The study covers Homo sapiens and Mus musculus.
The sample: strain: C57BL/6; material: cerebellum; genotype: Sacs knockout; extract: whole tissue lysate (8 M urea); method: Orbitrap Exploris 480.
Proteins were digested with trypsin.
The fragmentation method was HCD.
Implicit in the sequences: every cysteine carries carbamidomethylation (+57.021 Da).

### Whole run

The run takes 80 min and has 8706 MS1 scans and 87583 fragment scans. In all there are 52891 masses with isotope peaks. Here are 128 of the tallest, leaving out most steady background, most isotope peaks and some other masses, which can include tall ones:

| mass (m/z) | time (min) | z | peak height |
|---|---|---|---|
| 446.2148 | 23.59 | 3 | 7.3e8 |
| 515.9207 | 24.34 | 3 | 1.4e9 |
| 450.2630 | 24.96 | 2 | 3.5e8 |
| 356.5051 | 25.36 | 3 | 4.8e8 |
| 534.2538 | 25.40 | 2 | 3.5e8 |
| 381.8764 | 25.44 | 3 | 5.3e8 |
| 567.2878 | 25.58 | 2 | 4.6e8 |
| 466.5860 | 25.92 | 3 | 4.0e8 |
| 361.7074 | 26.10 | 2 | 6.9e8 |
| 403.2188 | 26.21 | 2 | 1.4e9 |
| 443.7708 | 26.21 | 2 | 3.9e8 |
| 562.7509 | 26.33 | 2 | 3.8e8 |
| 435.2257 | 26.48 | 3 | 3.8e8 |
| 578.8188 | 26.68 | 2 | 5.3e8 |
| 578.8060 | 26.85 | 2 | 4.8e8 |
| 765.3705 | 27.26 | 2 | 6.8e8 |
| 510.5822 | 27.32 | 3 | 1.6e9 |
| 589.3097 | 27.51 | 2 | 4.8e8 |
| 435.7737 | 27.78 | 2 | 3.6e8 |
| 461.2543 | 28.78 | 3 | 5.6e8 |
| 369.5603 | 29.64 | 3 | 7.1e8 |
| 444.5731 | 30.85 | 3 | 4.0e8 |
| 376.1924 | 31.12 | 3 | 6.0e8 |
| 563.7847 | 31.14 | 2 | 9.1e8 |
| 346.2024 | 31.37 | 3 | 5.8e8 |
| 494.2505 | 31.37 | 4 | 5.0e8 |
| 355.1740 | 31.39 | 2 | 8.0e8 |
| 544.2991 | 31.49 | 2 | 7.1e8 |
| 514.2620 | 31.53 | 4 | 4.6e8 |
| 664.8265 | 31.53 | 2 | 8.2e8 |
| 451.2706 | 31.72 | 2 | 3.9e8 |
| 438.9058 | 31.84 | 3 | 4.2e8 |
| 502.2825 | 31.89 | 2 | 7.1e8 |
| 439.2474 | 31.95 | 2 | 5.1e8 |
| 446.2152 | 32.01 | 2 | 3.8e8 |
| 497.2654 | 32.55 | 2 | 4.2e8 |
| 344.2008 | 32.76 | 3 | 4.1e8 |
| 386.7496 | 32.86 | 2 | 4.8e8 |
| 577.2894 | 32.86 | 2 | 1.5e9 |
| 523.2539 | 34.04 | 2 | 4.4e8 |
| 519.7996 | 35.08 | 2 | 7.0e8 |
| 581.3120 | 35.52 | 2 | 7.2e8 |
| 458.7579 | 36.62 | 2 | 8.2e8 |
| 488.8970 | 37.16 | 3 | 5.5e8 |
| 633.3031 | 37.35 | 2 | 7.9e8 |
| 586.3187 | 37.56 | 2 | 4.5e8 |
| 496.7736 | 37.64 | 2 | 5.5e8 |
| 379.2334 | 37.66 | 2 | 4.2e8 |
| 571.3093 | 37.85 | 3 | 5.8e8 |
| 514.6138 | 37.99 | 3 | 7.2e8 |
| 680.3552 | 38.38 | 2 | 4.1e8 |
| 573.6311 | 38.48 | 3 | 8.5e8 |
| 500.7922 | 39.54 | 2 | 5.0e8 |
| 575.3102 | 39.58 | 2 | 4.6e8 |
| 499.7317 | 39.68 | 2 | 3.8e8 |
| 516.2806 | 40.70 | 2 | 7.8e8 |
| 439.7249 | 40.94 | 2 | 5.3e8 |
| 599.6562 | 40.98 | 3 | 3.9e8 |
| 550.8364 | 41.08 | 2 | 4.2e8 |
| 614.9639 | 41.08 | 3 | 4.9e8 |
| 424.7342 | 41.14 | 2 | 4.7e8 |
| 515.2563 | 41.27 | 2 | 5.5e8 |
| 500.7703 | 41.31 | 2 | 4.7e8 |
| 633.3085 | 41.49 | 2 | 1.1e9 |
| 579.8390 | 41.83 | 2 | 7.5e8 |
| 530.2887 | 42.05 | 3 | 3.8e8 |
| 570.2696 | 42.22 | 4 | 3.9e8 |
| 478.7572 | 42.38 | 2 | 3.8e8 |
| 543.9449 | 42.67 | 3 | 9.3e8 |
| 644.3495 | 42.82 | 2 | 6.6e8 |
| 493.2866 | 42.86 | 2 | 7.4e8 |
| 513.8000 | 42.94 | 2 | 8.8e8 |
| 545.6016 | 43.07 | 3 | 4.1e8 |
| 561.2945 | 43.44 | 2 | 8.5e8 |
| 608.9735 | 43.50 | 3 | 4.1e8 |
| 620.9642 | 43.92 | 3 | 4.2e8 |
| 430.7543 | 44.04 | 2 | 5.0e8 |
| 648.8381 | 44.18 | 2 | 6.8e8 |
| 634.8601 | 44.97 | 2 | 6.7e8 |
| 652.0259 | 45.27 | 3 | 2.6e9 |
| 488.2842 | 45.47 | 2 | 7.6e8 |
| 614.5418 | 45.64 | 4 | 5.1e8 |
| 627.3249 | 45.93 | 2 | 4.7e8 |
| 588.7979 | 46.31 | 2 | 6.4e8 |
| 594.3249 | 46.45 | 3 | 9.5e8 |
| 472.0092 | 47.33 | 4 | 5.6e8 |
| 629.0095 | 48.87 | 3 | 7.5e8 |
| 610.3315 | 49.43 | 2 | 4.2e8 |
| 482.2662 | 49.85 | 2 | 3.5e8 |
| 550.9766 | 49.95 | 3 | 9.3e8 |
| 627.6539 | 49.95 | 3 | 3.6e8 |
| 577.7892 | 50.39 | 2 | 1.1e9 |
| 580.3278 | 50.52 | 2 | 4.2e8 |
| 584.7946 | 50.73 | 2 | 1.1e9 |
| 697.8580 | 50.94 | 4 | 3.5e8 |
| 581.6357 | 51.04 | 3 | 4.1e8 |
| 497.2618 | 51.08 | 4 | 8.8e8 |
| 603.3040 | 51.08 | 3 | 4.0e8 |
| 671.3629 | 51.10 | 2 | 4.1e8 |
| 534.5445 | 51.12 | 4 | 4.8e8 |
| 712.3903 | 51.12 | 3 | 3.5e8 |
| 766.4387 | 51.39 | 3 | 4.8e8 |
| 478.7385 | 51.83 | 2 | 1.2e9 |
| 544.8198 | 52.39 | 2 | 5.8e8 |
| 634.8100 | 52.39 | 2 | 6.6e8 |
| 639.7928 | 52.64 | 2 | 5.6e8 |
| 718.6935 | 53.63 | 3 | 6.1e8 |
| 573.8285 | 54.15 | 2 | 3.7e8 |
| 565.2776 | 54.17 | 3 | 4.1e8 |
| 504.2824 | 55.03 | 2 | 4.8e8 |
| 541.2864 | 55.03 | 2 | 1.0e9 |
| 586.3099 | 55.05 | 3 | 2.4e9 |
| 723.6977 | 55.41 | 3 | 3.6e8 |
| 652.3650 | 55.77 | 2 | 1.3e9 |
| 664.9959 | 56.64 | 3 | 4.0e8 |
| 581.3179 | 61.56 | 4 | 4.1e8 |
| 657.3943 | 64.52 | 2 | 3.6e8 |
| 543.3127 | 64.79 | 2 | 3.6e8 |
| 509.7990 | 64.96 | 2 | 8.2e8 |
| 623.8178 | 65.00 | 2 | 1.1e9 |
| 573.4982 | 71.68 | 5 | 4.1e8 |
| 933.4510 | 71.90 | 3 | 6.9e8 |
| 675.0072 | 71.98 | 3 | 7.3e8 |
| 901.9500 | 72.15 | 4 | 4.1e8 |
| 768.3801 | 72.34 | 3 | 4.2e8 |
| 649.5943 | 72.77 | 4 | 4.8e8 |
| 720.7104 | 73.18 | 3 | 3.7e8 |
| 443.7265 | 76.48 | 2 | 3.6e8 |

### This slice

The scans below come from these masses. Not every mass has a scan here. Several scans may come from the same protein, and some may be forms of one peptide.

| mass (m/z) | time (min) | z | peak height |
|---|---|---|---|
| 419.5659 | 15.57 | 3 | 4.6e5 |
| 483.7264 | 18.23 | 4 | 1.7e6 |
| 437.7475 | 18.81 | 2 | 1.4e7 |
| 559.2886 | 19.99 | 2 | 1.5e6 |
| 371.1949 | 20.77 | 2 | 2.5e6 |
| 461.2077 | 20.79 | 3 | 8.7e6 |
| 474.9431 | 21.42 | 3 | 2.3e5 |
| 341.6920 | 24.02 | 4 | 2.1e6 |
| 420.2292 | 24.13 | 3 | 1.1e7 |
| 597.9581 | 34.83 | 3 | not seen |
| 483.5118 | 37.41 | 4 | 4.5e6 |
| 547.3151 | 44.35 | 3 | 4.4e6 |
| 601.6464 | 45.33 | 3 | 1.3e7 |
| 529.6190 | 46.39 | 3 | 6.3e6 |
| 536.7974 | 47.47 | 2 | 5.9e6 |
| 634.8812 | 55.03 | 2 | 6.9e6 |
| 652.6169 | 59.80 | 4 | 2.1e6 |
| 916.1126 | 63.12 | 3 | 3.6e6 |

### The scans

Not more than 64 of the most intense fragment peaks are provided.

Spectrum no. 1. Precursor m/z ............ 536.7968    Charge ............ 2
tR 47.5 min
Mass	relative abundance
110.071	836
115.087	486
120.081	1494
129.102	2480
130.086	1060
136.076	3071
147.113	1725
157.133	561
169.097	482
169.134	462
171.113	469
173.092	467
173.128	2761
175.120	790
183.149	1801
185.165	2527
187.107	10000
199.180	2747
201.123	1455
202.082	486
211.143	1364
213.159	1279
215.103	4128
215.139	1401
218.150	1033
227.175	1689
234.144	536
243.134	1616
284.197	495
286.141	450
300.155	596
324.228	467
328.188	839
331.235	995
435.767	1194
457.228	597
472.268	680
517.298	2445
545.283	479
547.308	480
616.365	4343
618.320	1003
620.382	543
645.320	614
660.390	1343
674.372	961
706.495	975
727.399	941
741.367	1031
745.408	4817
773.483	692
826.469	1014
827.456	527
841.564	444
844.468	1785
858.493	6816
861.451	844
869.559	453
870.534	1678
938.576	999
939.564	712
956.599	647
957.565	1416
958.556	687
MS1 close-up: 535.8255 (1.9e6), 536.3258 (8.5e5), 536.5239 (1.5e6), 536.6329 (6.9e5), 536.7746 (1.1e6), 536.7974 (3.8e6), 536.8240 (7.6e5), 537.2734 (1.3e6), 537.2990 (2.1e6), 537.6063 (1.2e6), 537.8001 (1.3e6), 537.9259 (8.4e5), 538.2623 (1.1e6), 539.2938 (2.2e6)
Fragment ions: 147.113 y1+ +K, 218.150 y2+ +A, 331.235 y3+ +L, 517.298 y5+ +GE, 616.365 y6+ +V, 745.408 y7+ +E, 858.493 y8+ +L, 957.565 y9+ +V, 215.103 b2+ +DV, 328.188 b3+ +L, 457.228 b4+ +E, 129.102 y1-H2O+, 130.086 y1-NH3+, 201.123 y2-NH3+, 727.399 y7-H2O+, 187.107 a2+, 185.165 VL-CO internal, 213.159 VL internal, 215.139 LE-CO internal, 243.134 LE internal, 286.141 EVG internal, 300.155 GEL internal
Interpretation: DVLEVGELAK
Reliability: 0.99
Also possible: nothing close
From: N-alpha-acetyltransferase 50 (Naa50, Q6PGB6)

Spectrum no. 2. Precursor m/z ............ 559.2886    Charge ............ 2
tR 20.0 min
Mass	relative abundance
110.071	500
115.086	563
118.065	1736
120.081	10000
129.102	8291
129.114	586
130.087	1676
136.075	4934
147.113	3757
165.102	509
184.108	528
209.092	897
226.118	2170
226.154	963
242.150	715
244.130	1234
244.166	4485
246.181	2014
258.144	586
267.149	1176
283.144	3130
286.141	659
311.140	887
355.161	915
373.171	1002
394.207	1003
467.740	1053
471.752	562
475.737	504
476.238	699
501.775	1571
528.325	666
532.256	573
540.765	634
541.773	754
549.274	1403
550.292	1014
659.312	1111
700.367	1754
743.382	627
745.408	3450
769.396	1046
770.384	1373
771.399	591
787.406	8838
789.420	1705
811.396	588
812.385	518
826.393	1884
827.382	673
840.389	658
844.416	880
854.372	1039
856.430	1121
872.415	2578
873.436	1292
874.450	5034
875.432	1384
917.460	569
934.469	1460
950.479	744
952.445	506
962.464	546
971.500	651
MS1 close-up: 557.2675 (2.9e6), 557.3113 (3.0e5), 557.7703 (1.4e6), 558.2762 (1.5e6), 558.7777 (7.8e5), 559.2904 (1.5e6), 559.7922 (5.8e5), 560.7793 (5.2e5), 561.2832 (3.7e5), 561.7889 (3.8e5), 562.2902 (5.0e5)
Fragment ions: 147.113 y1+ +K, 246.181 y2+ +V, 745.408 y7+, 874.450 y8+ +E, 501.775 y9++ +K, 244.130 b2+ +DK, 373.171 b3+ +E, 129.102 y1-H2O+, 130.087 y1-NH3+, 226.118 b2-H2O+, 355.161 b3-H2O+
Interpretation: DKEGEALEVK
Reliability: 0.99
Also possible: nothing close
From: Mitochondrial import receptor subunit TOM70 (Tomm70, Q9CZW5)

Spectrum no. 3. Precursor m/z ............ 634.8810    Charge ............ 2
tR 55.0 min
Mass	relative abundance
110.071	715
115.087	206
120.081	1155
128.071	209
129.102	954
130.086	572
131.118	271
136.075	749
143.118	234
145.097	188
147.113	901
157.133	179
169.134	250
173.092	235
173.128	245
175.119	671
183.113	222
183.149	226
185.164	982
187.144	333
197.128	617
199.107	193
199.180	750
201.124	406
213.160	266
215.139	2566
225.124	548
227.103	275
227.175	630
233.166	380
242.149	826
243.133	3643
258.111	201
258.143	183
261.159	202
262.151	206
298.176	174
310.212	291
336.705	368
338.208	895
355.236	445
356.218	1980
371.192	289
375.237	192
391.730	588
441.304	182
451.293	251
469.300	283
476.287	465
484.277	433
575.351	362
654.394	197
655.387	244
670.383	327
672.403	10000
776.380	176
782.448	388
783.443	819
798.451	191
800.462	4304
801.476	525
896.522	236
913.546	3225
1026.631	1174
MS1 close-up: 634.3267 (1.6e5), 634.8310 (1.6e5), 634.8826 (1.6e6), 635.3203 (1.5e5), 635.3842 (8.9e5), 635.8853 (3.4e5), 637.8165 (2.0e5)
Fragment ions: 175.119 y1+ +R, 262.151 y2+ +S, 375.237 y3+ +I, 476.287 y4+ +T, 575.351 y5+ +V, 672.403 y6+ +P, 336.705 y6++, 800.462 y7+ +Q, 913.546 y8+ +L, 1026.631 y9+ +L, 243.133 b2+ +EL, 356.218 b3+ +L, 469.300 b4+ +L, 654.394 y6-H2O+, 782.448 y7-H2O+, 783.443 y7-NH3+, 391.730 y7-H2O++, 896.522 y8-NH3+, 225.124 b2-H2O+, 338.208 b3-H2O+, 451.293 b4-H2O+, 215.139 a2+, 441.304 a4+, 169.134 PV-CO internal, 173.128 VT-CO internal, 183.113 VT-H2O internal, 197.128 PV internal, 199.180 LL-CO internal, 201.124 VT internal, 227.175 LL internal, 242.149 LQ internal, 298.176 PVT internal, 355.236 LLQ internal
Interpretation: ELLLQPVTISR
Reliability: 0.99
Also possible: nothing close
From: Actin-related protein 2/3 complex subunit 4 (Arpc4, P59999)

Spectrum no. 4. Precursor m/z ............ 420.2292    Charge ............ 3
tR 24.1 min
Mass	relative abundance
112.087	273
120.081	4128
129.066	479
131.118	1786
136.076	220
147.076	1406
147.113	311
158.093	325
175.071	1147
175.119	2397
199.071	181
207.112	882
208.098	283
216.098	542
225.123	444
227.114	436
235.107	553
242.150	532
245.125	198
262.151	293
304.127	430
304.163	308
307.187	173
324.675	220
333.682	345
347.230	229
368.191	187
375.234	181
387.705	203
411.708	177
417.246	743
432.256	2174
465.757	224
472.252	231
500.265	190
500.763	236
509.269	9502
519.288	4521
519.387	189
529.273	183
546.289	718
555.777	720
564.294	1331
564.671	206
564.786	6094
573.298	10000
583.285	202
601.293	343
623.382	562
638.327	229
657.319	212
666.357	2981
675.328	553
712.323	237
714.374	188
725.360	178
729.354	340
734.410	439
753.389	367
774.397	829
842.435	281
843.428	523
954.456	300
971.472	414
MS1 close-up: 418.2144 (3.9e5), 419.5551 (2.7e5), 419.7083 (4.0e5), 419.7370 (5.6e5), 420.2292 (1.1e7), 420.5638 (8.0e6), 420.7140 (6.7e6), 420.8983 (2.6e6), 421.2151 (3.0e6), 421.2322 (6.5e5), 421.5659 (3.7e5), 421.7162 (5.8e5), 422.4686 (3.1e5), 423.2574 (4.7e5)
Fragment ions: 175.119 y1+ +R, 304.163 y2+ +E, 417.246 y3+ +L, 546.289 y4+ +E, 675.328 y5+ +E, 774.397 y6+ +V, 387.705 y6++, 465.757 y7++ +R, 509.269 y8++ +S, 573.298 y9++ +Q, 242.150 b2+ +LQ, 842.435 b7+, 158.093 y1-NH3+, 657.319 y5-H2O+, 500.265 y8-H2O++, 564.294 y9-H2O++, 564.786 y9-NH3++, 225.123 b2-NH3+, 216.098 QS internal, 472.252 SRVE internal, 112.087 R-NH3 immonium, 500.763 y8-H2O++ isotope
Interpretation: LQSRVEELER
Reliability: 0.99
Also possible: nothing close
From: Dynactin subunit 3 (Dctn3, Q9Z0Y1)

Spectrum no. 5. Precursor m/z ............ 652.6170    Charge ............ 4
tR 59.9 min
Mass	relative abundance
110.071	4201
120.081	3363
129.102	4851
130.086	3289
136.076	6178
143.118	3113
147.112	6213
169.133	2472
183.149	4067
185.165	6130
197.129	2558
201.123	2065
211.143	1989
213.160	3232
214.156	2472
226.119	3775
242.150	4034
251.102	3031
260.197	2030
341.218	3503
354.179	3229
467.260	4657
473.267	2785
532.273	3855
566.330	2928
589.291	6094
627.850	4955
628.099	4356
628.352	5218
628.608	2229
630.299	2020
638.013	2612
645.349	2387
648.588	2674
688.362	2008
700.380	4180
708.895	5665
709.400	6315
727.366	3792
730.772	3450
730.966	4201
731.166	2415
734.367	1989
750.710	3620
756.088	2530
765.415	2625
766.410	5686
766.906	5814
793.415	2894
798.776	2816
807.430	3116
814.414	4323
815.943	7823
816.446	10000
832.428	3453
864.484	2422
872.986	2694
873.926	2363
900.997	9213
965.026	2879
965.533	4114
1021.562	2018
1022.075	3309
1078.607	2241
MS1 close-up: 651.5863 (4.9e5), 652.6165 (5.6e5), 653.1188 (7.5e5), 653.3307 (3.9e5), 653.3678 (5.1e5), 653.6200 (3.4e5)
Fragment ions: 147.112 y1+ +K, 700.380 y5+, 814.414 y6+ +N, 708.895 y11++, 766.410 y12++ +D, 815.943 y13++ +V, 900.997 y15++ +GL, 965.026 y16++ +Q, 1021.562 y17++ +L, 627.850 y21++++, 197.129 b2+ +VP, 566.330 b5+ +QQI, 129.102 y1-H2O+, 130.086 y1-NH3+, 807.430 y13-NH3++, 169.133 a2+, 354.179 PQQ internal, 467.260 PQQI internal, 110.071 H immonium, 120.081 F immonium, 136.076 Y immonium, 628.099 y21++++ isotope, 628.352 y21++++ 2nd isotope, 628.608 y21++++ 3rd isotope, 709.400 y11++ isotope, 766.906 y12++ isotope, 816.446 y13++ isotope, 965.533 y16++ isotope
Interpretation: VPQQILQGLVDVRIPHNSFYRK
Reliability: 0.99
Also possible: nothing close
From: Monoacylglycerol lipase ABHD6 (Abhd6, Q8R2Y0)

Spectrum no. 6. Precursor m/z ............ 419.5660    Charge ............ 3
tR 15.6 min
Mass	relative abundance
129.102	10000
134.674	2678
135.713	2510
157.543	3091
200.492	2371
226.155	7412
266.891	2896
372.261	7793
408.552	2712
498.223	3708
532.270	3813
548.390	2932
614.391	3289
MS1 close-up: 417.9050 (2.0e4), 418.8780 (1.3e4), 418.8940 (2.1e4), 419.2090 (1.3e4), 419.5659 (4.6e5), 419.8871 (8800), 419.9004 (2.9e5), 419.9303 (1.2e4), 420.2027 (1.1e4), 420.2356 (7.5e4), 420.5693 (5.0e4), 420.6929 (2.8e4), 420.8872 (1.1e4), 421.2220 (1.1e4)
Fragment ions: 372.261 y3+ +PKK, 614.391 y5+ +LE, 129.102 y1-H2O+, 498.223 b4-NH3+
Interpretation: KEEQQLEPKK
Reliability: 0.60
Also possible: nothing close
From: Stromal membrane-associated protein 1 (Smap1, Q91VZ6), if the peptide is right

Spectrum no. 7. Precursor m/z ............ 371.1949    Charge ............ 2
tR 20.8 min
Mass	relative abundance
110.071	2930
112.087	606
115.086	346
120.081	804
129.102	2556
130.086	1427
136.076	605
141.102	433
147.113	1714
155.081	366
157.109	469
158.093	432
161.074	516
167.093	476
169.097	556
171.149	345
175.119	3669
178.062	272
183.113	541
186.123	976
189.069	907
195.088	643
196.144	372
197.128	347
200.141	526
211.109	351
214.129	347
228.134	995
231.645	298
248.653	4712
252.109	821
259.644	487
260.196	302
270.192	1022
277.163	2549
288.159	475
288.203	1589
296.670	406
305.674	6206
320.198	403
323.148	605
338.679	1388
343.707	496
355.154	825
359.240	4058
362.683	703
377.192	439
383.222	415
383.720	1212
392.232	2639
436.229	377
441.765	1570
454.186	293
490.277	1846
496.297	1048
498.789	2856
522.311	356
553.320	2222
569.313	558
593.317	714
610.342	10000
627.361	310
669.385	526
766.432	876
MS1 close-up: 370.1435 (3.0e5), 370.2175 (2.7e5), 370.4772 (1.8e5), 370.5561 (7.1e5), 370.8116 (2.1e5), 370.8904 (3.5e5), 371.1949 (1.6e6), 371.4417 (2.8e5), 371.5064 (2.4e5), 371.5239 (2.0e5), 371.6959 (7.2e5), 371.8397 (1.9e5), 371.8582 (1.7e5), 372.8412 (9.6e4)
Fragment ions: 175.119 y1+ +R, 288.203 y2+ +I, 359.240 y3+ +A, 496.297 y4+ +H, 248.653 y4++, 553.320 y5+ +G, 277.163 y5++, 610.342 y6+ +G, 305.674 y6++, 189.069 b2+ +MG, 454.186 b5+ +GHA, 157.109 y1-H2O+, 158.093 y1-NH3+, 270.192 y2-H2O+, 593.317 y6-NH3+, 161.074 a2+, 362.683 p-NH3++, 167.093 GH-CO internal, 195.088 GH internal, 252.109 GGH internal, 323.148 GGHA internal, 110.071 H immonium, 112.087 R-NH3 immonium
Interpretation: MGGHAIR
Reliability: 0.99
Also possible: nothing close
From: Cathepsin B (Ctsb, P10605)

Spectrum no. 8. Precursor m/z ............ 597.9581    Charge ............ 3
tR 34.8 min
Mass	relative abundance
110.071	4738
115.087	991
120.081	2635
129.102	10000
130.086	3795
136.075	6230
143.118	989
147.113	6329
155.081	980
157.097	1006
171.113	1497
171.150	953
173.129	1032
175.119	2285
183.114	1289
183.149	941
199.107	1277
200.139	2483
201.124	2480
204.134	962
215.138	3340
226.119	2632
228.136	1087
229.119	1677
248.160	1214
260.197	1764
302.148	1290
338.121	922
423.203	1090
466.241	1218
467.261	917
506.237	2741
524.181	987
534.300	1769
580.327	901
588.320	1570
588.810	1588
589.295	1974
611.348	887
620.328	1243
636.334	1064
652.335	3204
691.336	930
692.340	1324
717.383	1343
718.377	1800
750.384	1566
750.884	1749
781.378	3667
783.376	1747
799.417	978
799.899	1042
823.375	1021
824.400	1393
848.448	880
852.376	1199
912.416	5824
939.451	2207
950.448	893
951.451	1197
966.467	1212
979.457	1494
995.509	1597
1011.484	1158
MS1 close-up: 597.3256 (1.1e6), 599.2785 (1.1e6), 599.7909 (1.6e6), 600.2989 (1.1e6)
Fragment ions: 147.113 y1+ +K, 260.197 y2+ +L, 652.335 y6+, 781.378 y7+ +E, 750.384 y14++, 506.237 b4+, 302.148 b5++ +P, 912.416 b8+ +PPD, 1011.484 b9+ +V, 823.375 b15++, 129.102 y1-H2O+, 130.086 y1-NH3+, 717.383 y7-CH4SO+, 718.377 y14-CH4SO++, 136.075 Y immonium, 750.884 y14++ isotope
Interpretation: [Acetyl]-SYGRPPPDVEGM[Oxidation]TSLK
Reliability: 0.99
Also possible: nothing close
From: Serine/arginine-rich splicing factor 2 (Srsf2, Q62093)

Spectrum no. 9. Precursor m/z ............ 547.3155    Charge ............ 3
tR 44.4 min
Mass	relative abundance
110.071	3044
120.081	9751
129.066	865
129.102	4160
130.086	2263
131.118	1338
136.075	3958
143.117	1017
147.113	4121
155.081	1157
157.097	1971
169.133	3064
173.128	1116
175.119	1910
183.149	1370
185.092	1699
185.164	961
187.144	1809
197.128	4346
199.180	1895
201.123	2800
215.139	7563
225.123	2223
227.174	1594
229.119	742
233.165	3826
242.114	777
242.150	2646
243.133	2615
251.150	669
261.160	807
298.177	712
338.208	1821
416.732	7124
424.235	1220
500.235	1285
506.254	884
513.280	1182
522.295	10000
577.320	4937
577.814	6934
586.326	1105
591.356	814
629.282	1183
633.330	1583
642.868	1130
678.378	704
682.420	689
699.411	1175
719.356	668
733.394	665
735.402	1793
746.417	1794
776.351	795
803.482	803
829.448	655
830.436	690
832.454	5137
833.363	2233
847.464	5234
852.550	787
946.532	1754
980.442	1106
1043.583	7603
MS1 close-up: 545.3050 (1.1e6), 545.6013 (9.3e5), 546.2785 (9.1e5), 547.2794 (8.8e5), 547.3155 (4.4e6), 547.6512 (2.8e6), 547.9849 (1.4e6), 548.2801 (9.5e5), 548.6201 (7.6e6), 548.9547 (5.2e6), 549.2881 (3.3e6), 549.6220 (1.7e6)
Compared with scan 3, the neutral mass is about 371.18 Da heavier. Shared peaks include that scan's b2+. Moved by the same mass: that scan's y2+ to 633.330 (y5+ here), y3+ to 746.417 (y6+ here), y4+ to 847.464 (y7+ here), y5+ to 946.532 (y8+ here), y6+ to 1043.583 (y9+ here).
Fragment ions: 147.113 y1+ +K, 633.330 y5+, 746.417 y6+ +I, 847.464 y7+ +T, 424.235 y7++, 946.532 y8+ +V, 1043.583 y9+ +P, 522.295 y9++, 586.326 y10++ +Q, 642.868 y11++ +L, 699.411 y12++ +L, 243.133 b2+ +EL, 129.102 y1-H2O+, 130.086 y1-NH3+, 829.448 y7-H2O+, 830.436 y7-NH3+, 577.320 y10-H2O++, 577.814 y10-NH3++, 225.123 b2-H2O+, 338.208 b3-H2O+, 215.139 a2+, 169.133 PV-CO internal, 173.128 VT-CO internal, 197.128 PV internal, 199.180 LL-CO internal, 201.123 VT internal, 227.174 LL internal, 242.150 LQ internal, 298.177 PVT internal
Interpretation: ELLLQPVTISRNEK
Reliability: 0.99
Also possible: nothing close
From: Actin-related protein 2/3 complex subunit 4 (Arpc4, P59999)

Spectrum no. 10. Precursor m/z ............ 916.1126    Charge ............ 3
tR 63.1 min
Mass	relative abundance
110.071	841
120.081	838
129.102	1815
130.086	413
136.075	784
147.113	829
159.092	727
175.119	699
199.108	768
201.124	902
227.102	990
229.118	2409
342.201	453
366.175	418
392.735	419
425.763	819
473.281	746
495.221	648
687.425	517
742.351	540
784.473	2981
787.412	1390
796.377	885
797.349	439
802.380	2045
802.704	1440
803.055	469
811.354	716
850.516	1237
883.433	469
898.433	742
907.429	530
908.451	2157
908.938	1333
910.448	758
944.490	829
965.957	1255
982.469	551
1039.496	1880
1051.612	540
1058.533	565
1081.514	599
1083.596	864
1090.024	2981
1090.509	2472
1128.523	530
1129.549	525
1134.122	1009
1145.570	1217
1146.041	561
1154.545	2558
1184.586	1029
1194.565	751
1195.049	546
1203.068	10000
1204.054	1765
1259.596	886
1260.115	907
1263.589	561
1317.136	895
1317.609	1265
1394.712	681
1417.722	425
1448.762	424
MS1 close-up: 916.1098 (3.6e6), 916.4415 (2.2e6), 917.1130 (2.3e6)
Fragment ions: 175.119 y1+ +R, 473.281 y4+ +GQI, 687.425 y6+ +TI, 784.473 y7+ +P, 392.735 y7++, 944.490 y8+ +C, 1058.533 y9+ +N, 1145.570 y10+ +S, 908.451 y15++, 965.957 y16++ +D, 1039.496 y17++ +F, 1090.024 y18++ +T, 1154.545 y19++ +E, 1203.068 y20++ +P, 802.380 y20+++, 1259.596 y21++ +L, 1317.136 y22++ +D, 229.118 b2+ +ID, 342.201 b3+ +L, 1081.514 y18-NH3++, 1146.041 y19-NH3++, 1194.565 y20-NH3++, 1128.523 b19-H2O++, 201.124 a2+, 910.448 p-NH3+++, 199.108 PT internal, 227.102 PE internal, 120.081 F immonium, 159.092 W immonium
Interpretation: IDLPETFDAREQWSNCPTIGQIR
Reliability: 0.99
Also possible: nothing close
From: Cathepsin B (Ctsb, P10605)

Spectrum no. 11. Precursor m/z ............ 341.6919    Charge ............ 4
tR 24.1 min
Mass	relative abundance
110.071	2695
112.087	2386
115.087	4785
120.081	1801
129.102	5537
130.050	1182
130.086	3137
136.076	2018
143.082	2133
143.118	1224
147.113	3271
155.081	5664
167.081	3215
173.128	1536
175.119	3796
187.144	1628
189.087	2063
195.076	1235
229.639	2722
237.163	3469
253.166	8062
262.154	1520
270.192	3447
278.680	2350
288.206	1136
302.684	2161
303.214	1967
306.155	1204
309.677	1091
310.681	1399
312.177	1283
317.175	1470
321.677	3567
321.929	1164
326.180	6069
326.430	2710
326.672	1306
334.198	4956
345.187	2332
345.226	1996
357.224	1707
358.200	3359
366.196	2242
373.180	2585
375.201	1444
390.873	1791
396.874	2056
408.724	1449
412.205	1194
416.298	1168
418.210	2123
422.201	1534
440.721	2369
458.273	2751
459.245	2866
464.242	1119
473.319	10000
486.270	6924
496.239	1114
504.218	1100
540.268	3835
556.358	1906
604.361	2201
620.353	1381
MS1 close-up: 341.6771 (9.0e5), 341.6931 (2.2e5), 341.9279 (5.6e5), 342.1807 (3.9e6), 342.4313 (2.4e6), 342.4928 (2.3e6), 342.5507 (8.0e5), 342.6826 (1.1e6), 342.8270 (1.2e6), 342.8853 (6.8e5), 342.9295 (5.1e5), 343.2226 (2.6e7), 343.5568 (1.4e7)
Fragment ions: no ion series assigned
Interpretation: no peptide assigned
A peptide near this m/z would explain some peaks: LRSEMEM[Oxidation]GLRK (4+), giving 147.113 y1+, 270.192 b2+, 303.214 y2+, 357.224 b3+, 416.298 y3+, 473.319 y4+, 486.270 b4+, 620.353 y5+

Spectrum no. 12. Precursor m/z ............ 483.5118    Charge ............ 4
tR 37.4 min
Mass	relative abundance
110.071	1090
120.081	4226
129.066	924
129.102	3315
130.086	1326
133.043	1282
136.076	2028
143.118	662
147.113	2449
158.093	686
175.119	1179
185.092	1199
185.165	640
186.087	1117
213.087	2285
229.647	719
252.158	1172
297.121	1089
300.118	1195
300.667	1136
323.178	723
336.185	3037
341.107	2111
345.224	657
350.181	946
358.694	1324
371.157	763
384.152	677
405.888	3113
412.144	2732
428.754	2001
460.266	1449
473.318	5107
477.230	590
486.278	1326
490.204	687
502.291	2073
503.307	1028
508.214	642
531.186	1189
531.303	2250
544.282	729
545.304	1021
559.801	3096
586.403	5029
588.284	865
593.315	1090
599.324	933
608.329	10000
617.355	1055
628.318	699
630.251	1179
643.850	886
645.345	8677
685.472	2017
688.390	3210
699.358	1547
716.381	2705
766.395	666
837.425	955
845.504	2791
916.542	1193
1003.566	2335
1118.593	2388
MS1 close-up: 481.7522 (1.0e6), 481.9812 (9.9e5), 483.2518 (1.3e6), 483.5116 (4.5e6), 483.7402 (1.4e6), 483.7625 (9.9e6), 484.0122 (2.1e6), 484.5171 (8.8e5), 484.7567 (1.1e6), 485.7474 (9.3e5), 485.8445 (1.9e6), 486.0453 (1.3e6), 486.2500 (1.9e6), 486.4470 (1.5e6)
Fragment ions: 147.113 y1+ +K, 473.318 y4+ +GLR, 586.403 y5+ +I, 685.472 y6+ +V, 845.504 y7+ +C, 916.542 y8+ +A, 1003.566 y9+ +S, 502.291 y9++, 1118.593 y10+ +D, 559.801 y10++, 608.329 y11++ +P, 405.888 y11+++, 643.850 y12++ +A, 460.266 b4+, 531.303 b5+ +A, 645.345 b6+ +N, 323.178 b6++, 716.381 b7+ +A, 358.694 b7++, 129.102 y1-H2O+, 130.086 y1-NH3+, 599.324 y11-H2O++, 628.318 b6-NH3+, 699.358 b7-NH3+, 350.181 b7-NH3++, 503.307 a5+, 617.355 a6+, 688.390 a7+, 158.093 AN-CO internal, 185.092 PD-CO internal, 186.087 AN internal, 213.087 PD internal, 300.118 PDS internal, 371.157 APDS internal, 531.186 PDSAC internal, 630.251 PDSACV internal, 120.081 F immonium, 133.043 C(cam) immonium
Interpretation: GRVFANAPDSACVIGLRK
Reliability: 0.99
Also possible: nothing close
From: ATP-dependent 6-phosphofructokinase, liver type (Pfkl, P12382)

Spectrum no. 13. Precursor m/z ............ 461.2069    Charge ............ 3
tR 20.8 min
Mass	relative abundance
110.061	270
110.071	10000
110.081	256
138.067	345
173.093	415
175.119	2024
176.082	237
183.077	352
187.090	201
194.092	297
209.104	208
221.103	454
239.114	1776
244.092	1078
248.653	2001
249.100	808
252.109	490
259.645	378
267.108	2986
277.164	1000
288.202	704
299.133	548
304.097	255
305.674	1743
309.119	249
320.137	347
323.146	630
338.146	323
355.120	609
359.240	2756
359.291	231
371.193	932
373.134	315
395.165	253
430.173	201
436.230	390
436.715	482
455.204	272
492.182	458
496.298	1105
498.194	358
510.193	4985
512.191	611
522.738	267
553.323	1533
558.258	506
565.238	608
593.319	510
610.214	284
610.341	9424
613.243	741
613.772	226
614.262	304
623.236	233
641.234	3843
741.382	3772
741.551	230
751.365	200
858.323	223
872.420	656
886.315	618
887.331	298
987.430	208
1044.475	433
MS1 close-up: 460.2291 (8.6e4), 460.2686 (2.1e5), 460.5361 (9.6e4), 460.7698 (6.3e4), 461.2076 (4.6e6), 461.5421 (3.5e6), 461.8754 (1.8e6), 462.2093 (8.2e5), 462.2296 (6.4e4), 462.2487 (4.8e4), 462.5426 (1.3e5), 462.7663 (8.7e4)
Relative to scan 7, this peptide measures about 640.22 Da heavier. The two peak together, so the shorter may have broken off the longer in the ion source. Shared peaks include that scan's y2+, y3+, y4+, y4++, y5+, y5++, y6+ and y6++.
Fragment ions: 175.119 y1+ +R, 288.202 y2+ +I, 359.240 y3+ +A, 496.298 y4+ +H, 248.653 y4++, 553.323 y5+ +G, 277.164 y5++, 610.341 y6+ +G, 305.674 y6++, 741.382 y7+ +M, 371.193 y7++, 872.420 y8+ +M, 436.715 y8++, 1044.475 y10+ +GD, 522.738 y10++, 558.258 y11++ +A, 267.108 b2+ +HE, 338.146 b3+ +A, 395.165 b4+ +G, 510.193 b5+ +D, 641.234 b6+ +M, 886.315 b9+ +MGG, 512.191 b10++ +H, 593.319 y6-NH3+, 613.772 y12-H2O++, 614.262 y12-NH3++, 249.100 b2-H2O+, 320.137 b3-H2O+, 492.182 b5-H2O+, 239.114 a2+, 613.243 a6+, 858.323 a9+, 455.204 p-H2O+++, 209.104 HA internal, 244.092 AGD internal, 252.109 GGH internal, 304.097 GDM internal, 323.146 GGHA internal, 373.134 EAGD internal, 110.071 H immonium
Interpretation: HEAGDMMGGHAIR
Reliability: 0.99
Also possible: nothing close
From: Cathepsin B (Ctsb, P10605)

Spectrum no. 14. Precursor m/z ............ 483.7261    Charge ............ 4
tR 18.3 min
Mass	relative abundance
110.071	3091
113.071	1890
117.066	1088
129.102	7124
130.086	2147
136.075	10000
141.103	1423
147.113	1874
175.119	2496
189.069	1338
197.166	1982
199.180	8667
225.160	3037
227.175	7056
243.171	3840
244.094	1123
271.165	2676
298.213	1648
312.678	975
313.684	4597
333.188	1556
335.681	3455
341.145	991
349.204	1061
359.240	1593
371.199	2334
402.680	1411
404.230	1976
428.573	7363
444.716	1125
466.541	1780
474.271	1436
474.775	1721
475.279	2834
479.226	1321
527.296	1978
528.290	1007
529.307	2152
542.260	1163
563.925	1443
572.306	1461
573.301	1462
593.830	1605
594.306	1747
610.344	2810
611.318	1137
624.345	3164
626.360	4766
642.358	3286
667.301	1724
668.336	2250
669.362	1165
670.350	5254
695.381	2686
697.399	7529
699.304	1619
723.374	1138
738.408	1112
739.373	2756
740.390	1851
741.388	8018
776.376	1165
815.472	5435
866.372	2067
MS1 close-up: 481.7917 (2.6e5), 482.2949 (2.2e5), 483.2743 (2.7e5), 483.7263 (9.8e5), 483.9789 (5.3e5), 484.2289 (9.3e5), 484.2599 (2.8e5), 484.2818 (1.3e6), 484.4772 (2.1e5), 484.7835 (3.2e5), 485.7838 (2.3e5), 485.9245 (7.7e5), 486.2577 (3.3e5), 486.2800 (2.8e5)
Compared with scan 13, this peptide measures about 550.28 Da heavier. The peaks in common include scan 13's y1+, y3+, y6+, y7+ and y7++.
Fragment ions: 175.119 y1+ +R, 359.240 y3+ +AI, 610.344 y6+ +GGH, 741.388 y7+ +M, 371.199 y7++, 444.716 y8++ +M[Oxidation], 699.304 y13++, 466.541 y13+++, 117.066 a2+, 479.226 p-H2O++++, 244.094 AGD internal, 528.290 VYKH internal, 110.071 H immonium, 136.075 Y immonium
Interpretation: SGVYKHEAGDM[Oxidation]MGGHAIR
Reliability: 0.90
Also possible: nothing close
From: Cathepsin B (Ctsb, P10605)

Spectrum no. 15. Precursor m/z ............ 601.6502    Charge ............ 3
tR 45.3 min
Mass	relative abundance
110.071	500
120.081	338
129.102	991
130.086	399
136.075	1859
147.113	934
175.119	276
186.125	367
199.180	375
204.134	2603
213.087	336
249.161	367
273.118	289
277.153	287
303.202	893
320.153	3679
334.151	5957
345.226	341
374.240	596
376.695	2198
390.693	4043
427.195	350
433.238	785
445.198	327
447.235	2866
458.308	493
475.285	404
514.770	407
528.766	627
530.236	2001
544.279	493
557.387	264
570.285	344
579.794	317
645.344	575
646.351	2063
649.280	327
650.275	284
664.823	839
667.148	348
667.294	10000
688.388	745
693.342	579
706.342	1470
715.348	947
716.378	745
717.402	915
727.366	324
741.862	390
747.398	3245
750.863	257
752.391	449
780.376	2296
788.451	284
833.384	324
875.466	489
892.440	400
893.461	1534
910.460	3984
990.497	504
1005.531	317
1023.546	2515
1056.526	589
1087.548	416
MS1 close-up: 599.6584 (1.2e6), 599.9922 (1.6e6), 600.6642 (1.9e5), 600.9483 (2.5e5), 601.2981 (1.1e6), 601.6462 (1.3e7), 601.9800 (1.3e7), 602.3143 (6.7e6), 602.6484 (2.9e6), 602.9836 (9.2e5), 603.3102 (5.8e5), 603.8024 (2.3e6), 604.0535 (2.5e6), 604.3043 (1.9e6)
Against scan 12, the neutral mass is about 128.09 Da lighter. Recurring here: that scan's b6+ and b7+. Shifted by that mass: that scan's y4+ to 345.226 (y3+ here), y5+ to 458.308 (y4+ here), y6+ to 557.387 (y5+ here), y7+ to 717.402 (y6+ here), y8+ to 788.451 (y7+ here).
Fragment ions: 175.119 y1+ +R, 345.226 y3+ +GL, 458.308 y4+ +I, 557.387 y5+ +V, 717.402 y6+ +C, 788.451 y7+ +A, 875.466 y8+ +S, 990.497 y9+ +D, 1087.548 y10+ +P, 544.279 y10++, 579.794 y11++ +A, 645.344 b6+, 716.378 b7+ +A, 910.460 b9-H2O+, 688.388 a7+, 120.081 F immonium
Interpretation: GRVFANAPDSACVIGLR
Reliability: 0.90
Also possible: nothing close
From: ATP-dependent 6-phosphofructokinase, liver type (Pfkl, P12382)

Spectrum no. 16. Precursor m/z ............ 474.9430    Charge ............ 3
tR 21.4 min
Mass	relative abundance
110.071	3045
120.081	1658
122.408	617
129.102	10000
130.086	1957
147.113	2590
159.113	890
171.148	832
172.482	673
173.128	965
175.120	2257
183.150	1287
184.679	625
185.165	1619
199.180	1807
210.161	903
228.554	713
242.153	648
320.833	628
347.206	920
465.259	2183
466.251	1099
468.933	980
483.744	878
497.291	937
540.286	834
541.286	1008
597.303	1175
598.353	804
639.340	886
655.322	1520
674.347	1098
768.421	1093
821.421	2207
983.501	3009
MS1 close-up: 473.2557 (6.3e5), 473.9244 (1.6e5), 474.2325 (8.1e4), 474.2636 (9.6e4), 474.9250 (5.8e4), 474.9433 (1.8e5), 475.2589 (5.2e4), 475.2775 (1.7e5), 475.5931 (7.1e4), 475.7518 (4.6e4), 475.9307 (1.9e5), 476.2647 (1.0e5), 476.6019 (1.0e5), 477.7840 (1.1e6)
Fragment ions: 175.120 y1+ +R, 347.206 y3+ +TA, 541.286 y5+ +GH, 655.322 y6+ +N, 768.421 y7+ +L, 983.501 y9+ +TN, 466.251 y4-H2O+, 483.744 y9-NH3++, 540.286 y10-NH3++, 639.340 y12-NH3++, 210.161 b2-H2O+, 468.933 p-H2O+++, 110.071 H immonium
Interpretation: KVVITNLNGHTAR
Reliability: 0.99
Also possible: nothing close
From: Elongator complex protein 2 (Elp2, Q91WG4)

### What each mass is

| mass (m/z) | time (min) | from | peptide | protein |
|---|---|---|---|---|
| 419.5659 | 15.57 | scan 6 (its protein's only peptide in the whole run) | KEEQQLEPKK (uncertain) | Smap1, if the peptide is right (rests on one peptide) |
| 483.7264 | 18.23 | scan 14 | SGVYKHEAGDM[Oxidation]MGGHAIR | Ctsb |
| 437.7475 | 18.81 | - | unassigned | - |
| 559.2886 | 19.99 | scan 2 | DKEGEALEVK | Tomm70 |
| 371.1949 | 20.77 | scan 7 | MGGHAIR | Ctsb |
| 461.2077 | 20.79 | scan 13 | HEAGDMMGGHAIR | Ctsb |
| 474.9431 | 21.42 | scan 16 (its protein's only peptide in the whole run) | KVVITNLNGHTAR | Elp2 (rests on one peptide) |
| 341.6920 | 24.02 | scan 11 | unassigned | - |
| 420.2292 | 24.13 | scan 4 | LQSRVEELER | Dctn3 |
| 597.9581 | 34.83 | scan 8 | [Acetyl]-SYGRPPPDVEGM[Oxidation]TSLK | Srsf2 |
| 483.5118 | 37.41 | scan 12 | GRVFANAPDSACVIGLRK | Pfkl |
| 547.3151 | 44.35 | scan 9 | ELLLQPVTISRNEK | Arpc4 |
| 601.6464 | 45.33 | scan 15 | GRVFANAPDSACVIGLR | Pfkl |
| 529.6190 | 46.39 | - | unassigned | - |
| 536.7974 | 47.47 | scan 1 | DVLEVGELAK | Naa50 |
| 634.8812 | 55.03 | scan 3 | ELLLQPVTISR | Arpc4 |
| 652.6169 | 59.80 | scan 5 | VPQQILQGLVDVRIPHNSFYRK | Abhd6 |
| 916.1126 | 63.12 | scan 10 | IDLPETFDAREQWSNCPTIGQIR | Ctsb |

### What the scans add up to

- Scans 3 and 9: 2 peptides of Actin-related protein 2/3 complex subunit 4 (Arpc4, P59999). These scans cover residues 45-58 of its 168 residues.
- Scans 7, 10, 13 and 14: 4 peptides of Cathepsin B (Ctsb, P10605). These scans cover residues 78-100 and 264-281 of its 339 residues.
- Scans 12 and 15: 2 peptides of ATP-dependent 6-phosphofructokinase, liver type (Pfkl, P12382). These scans cover residues 697-714 of its 780 residues.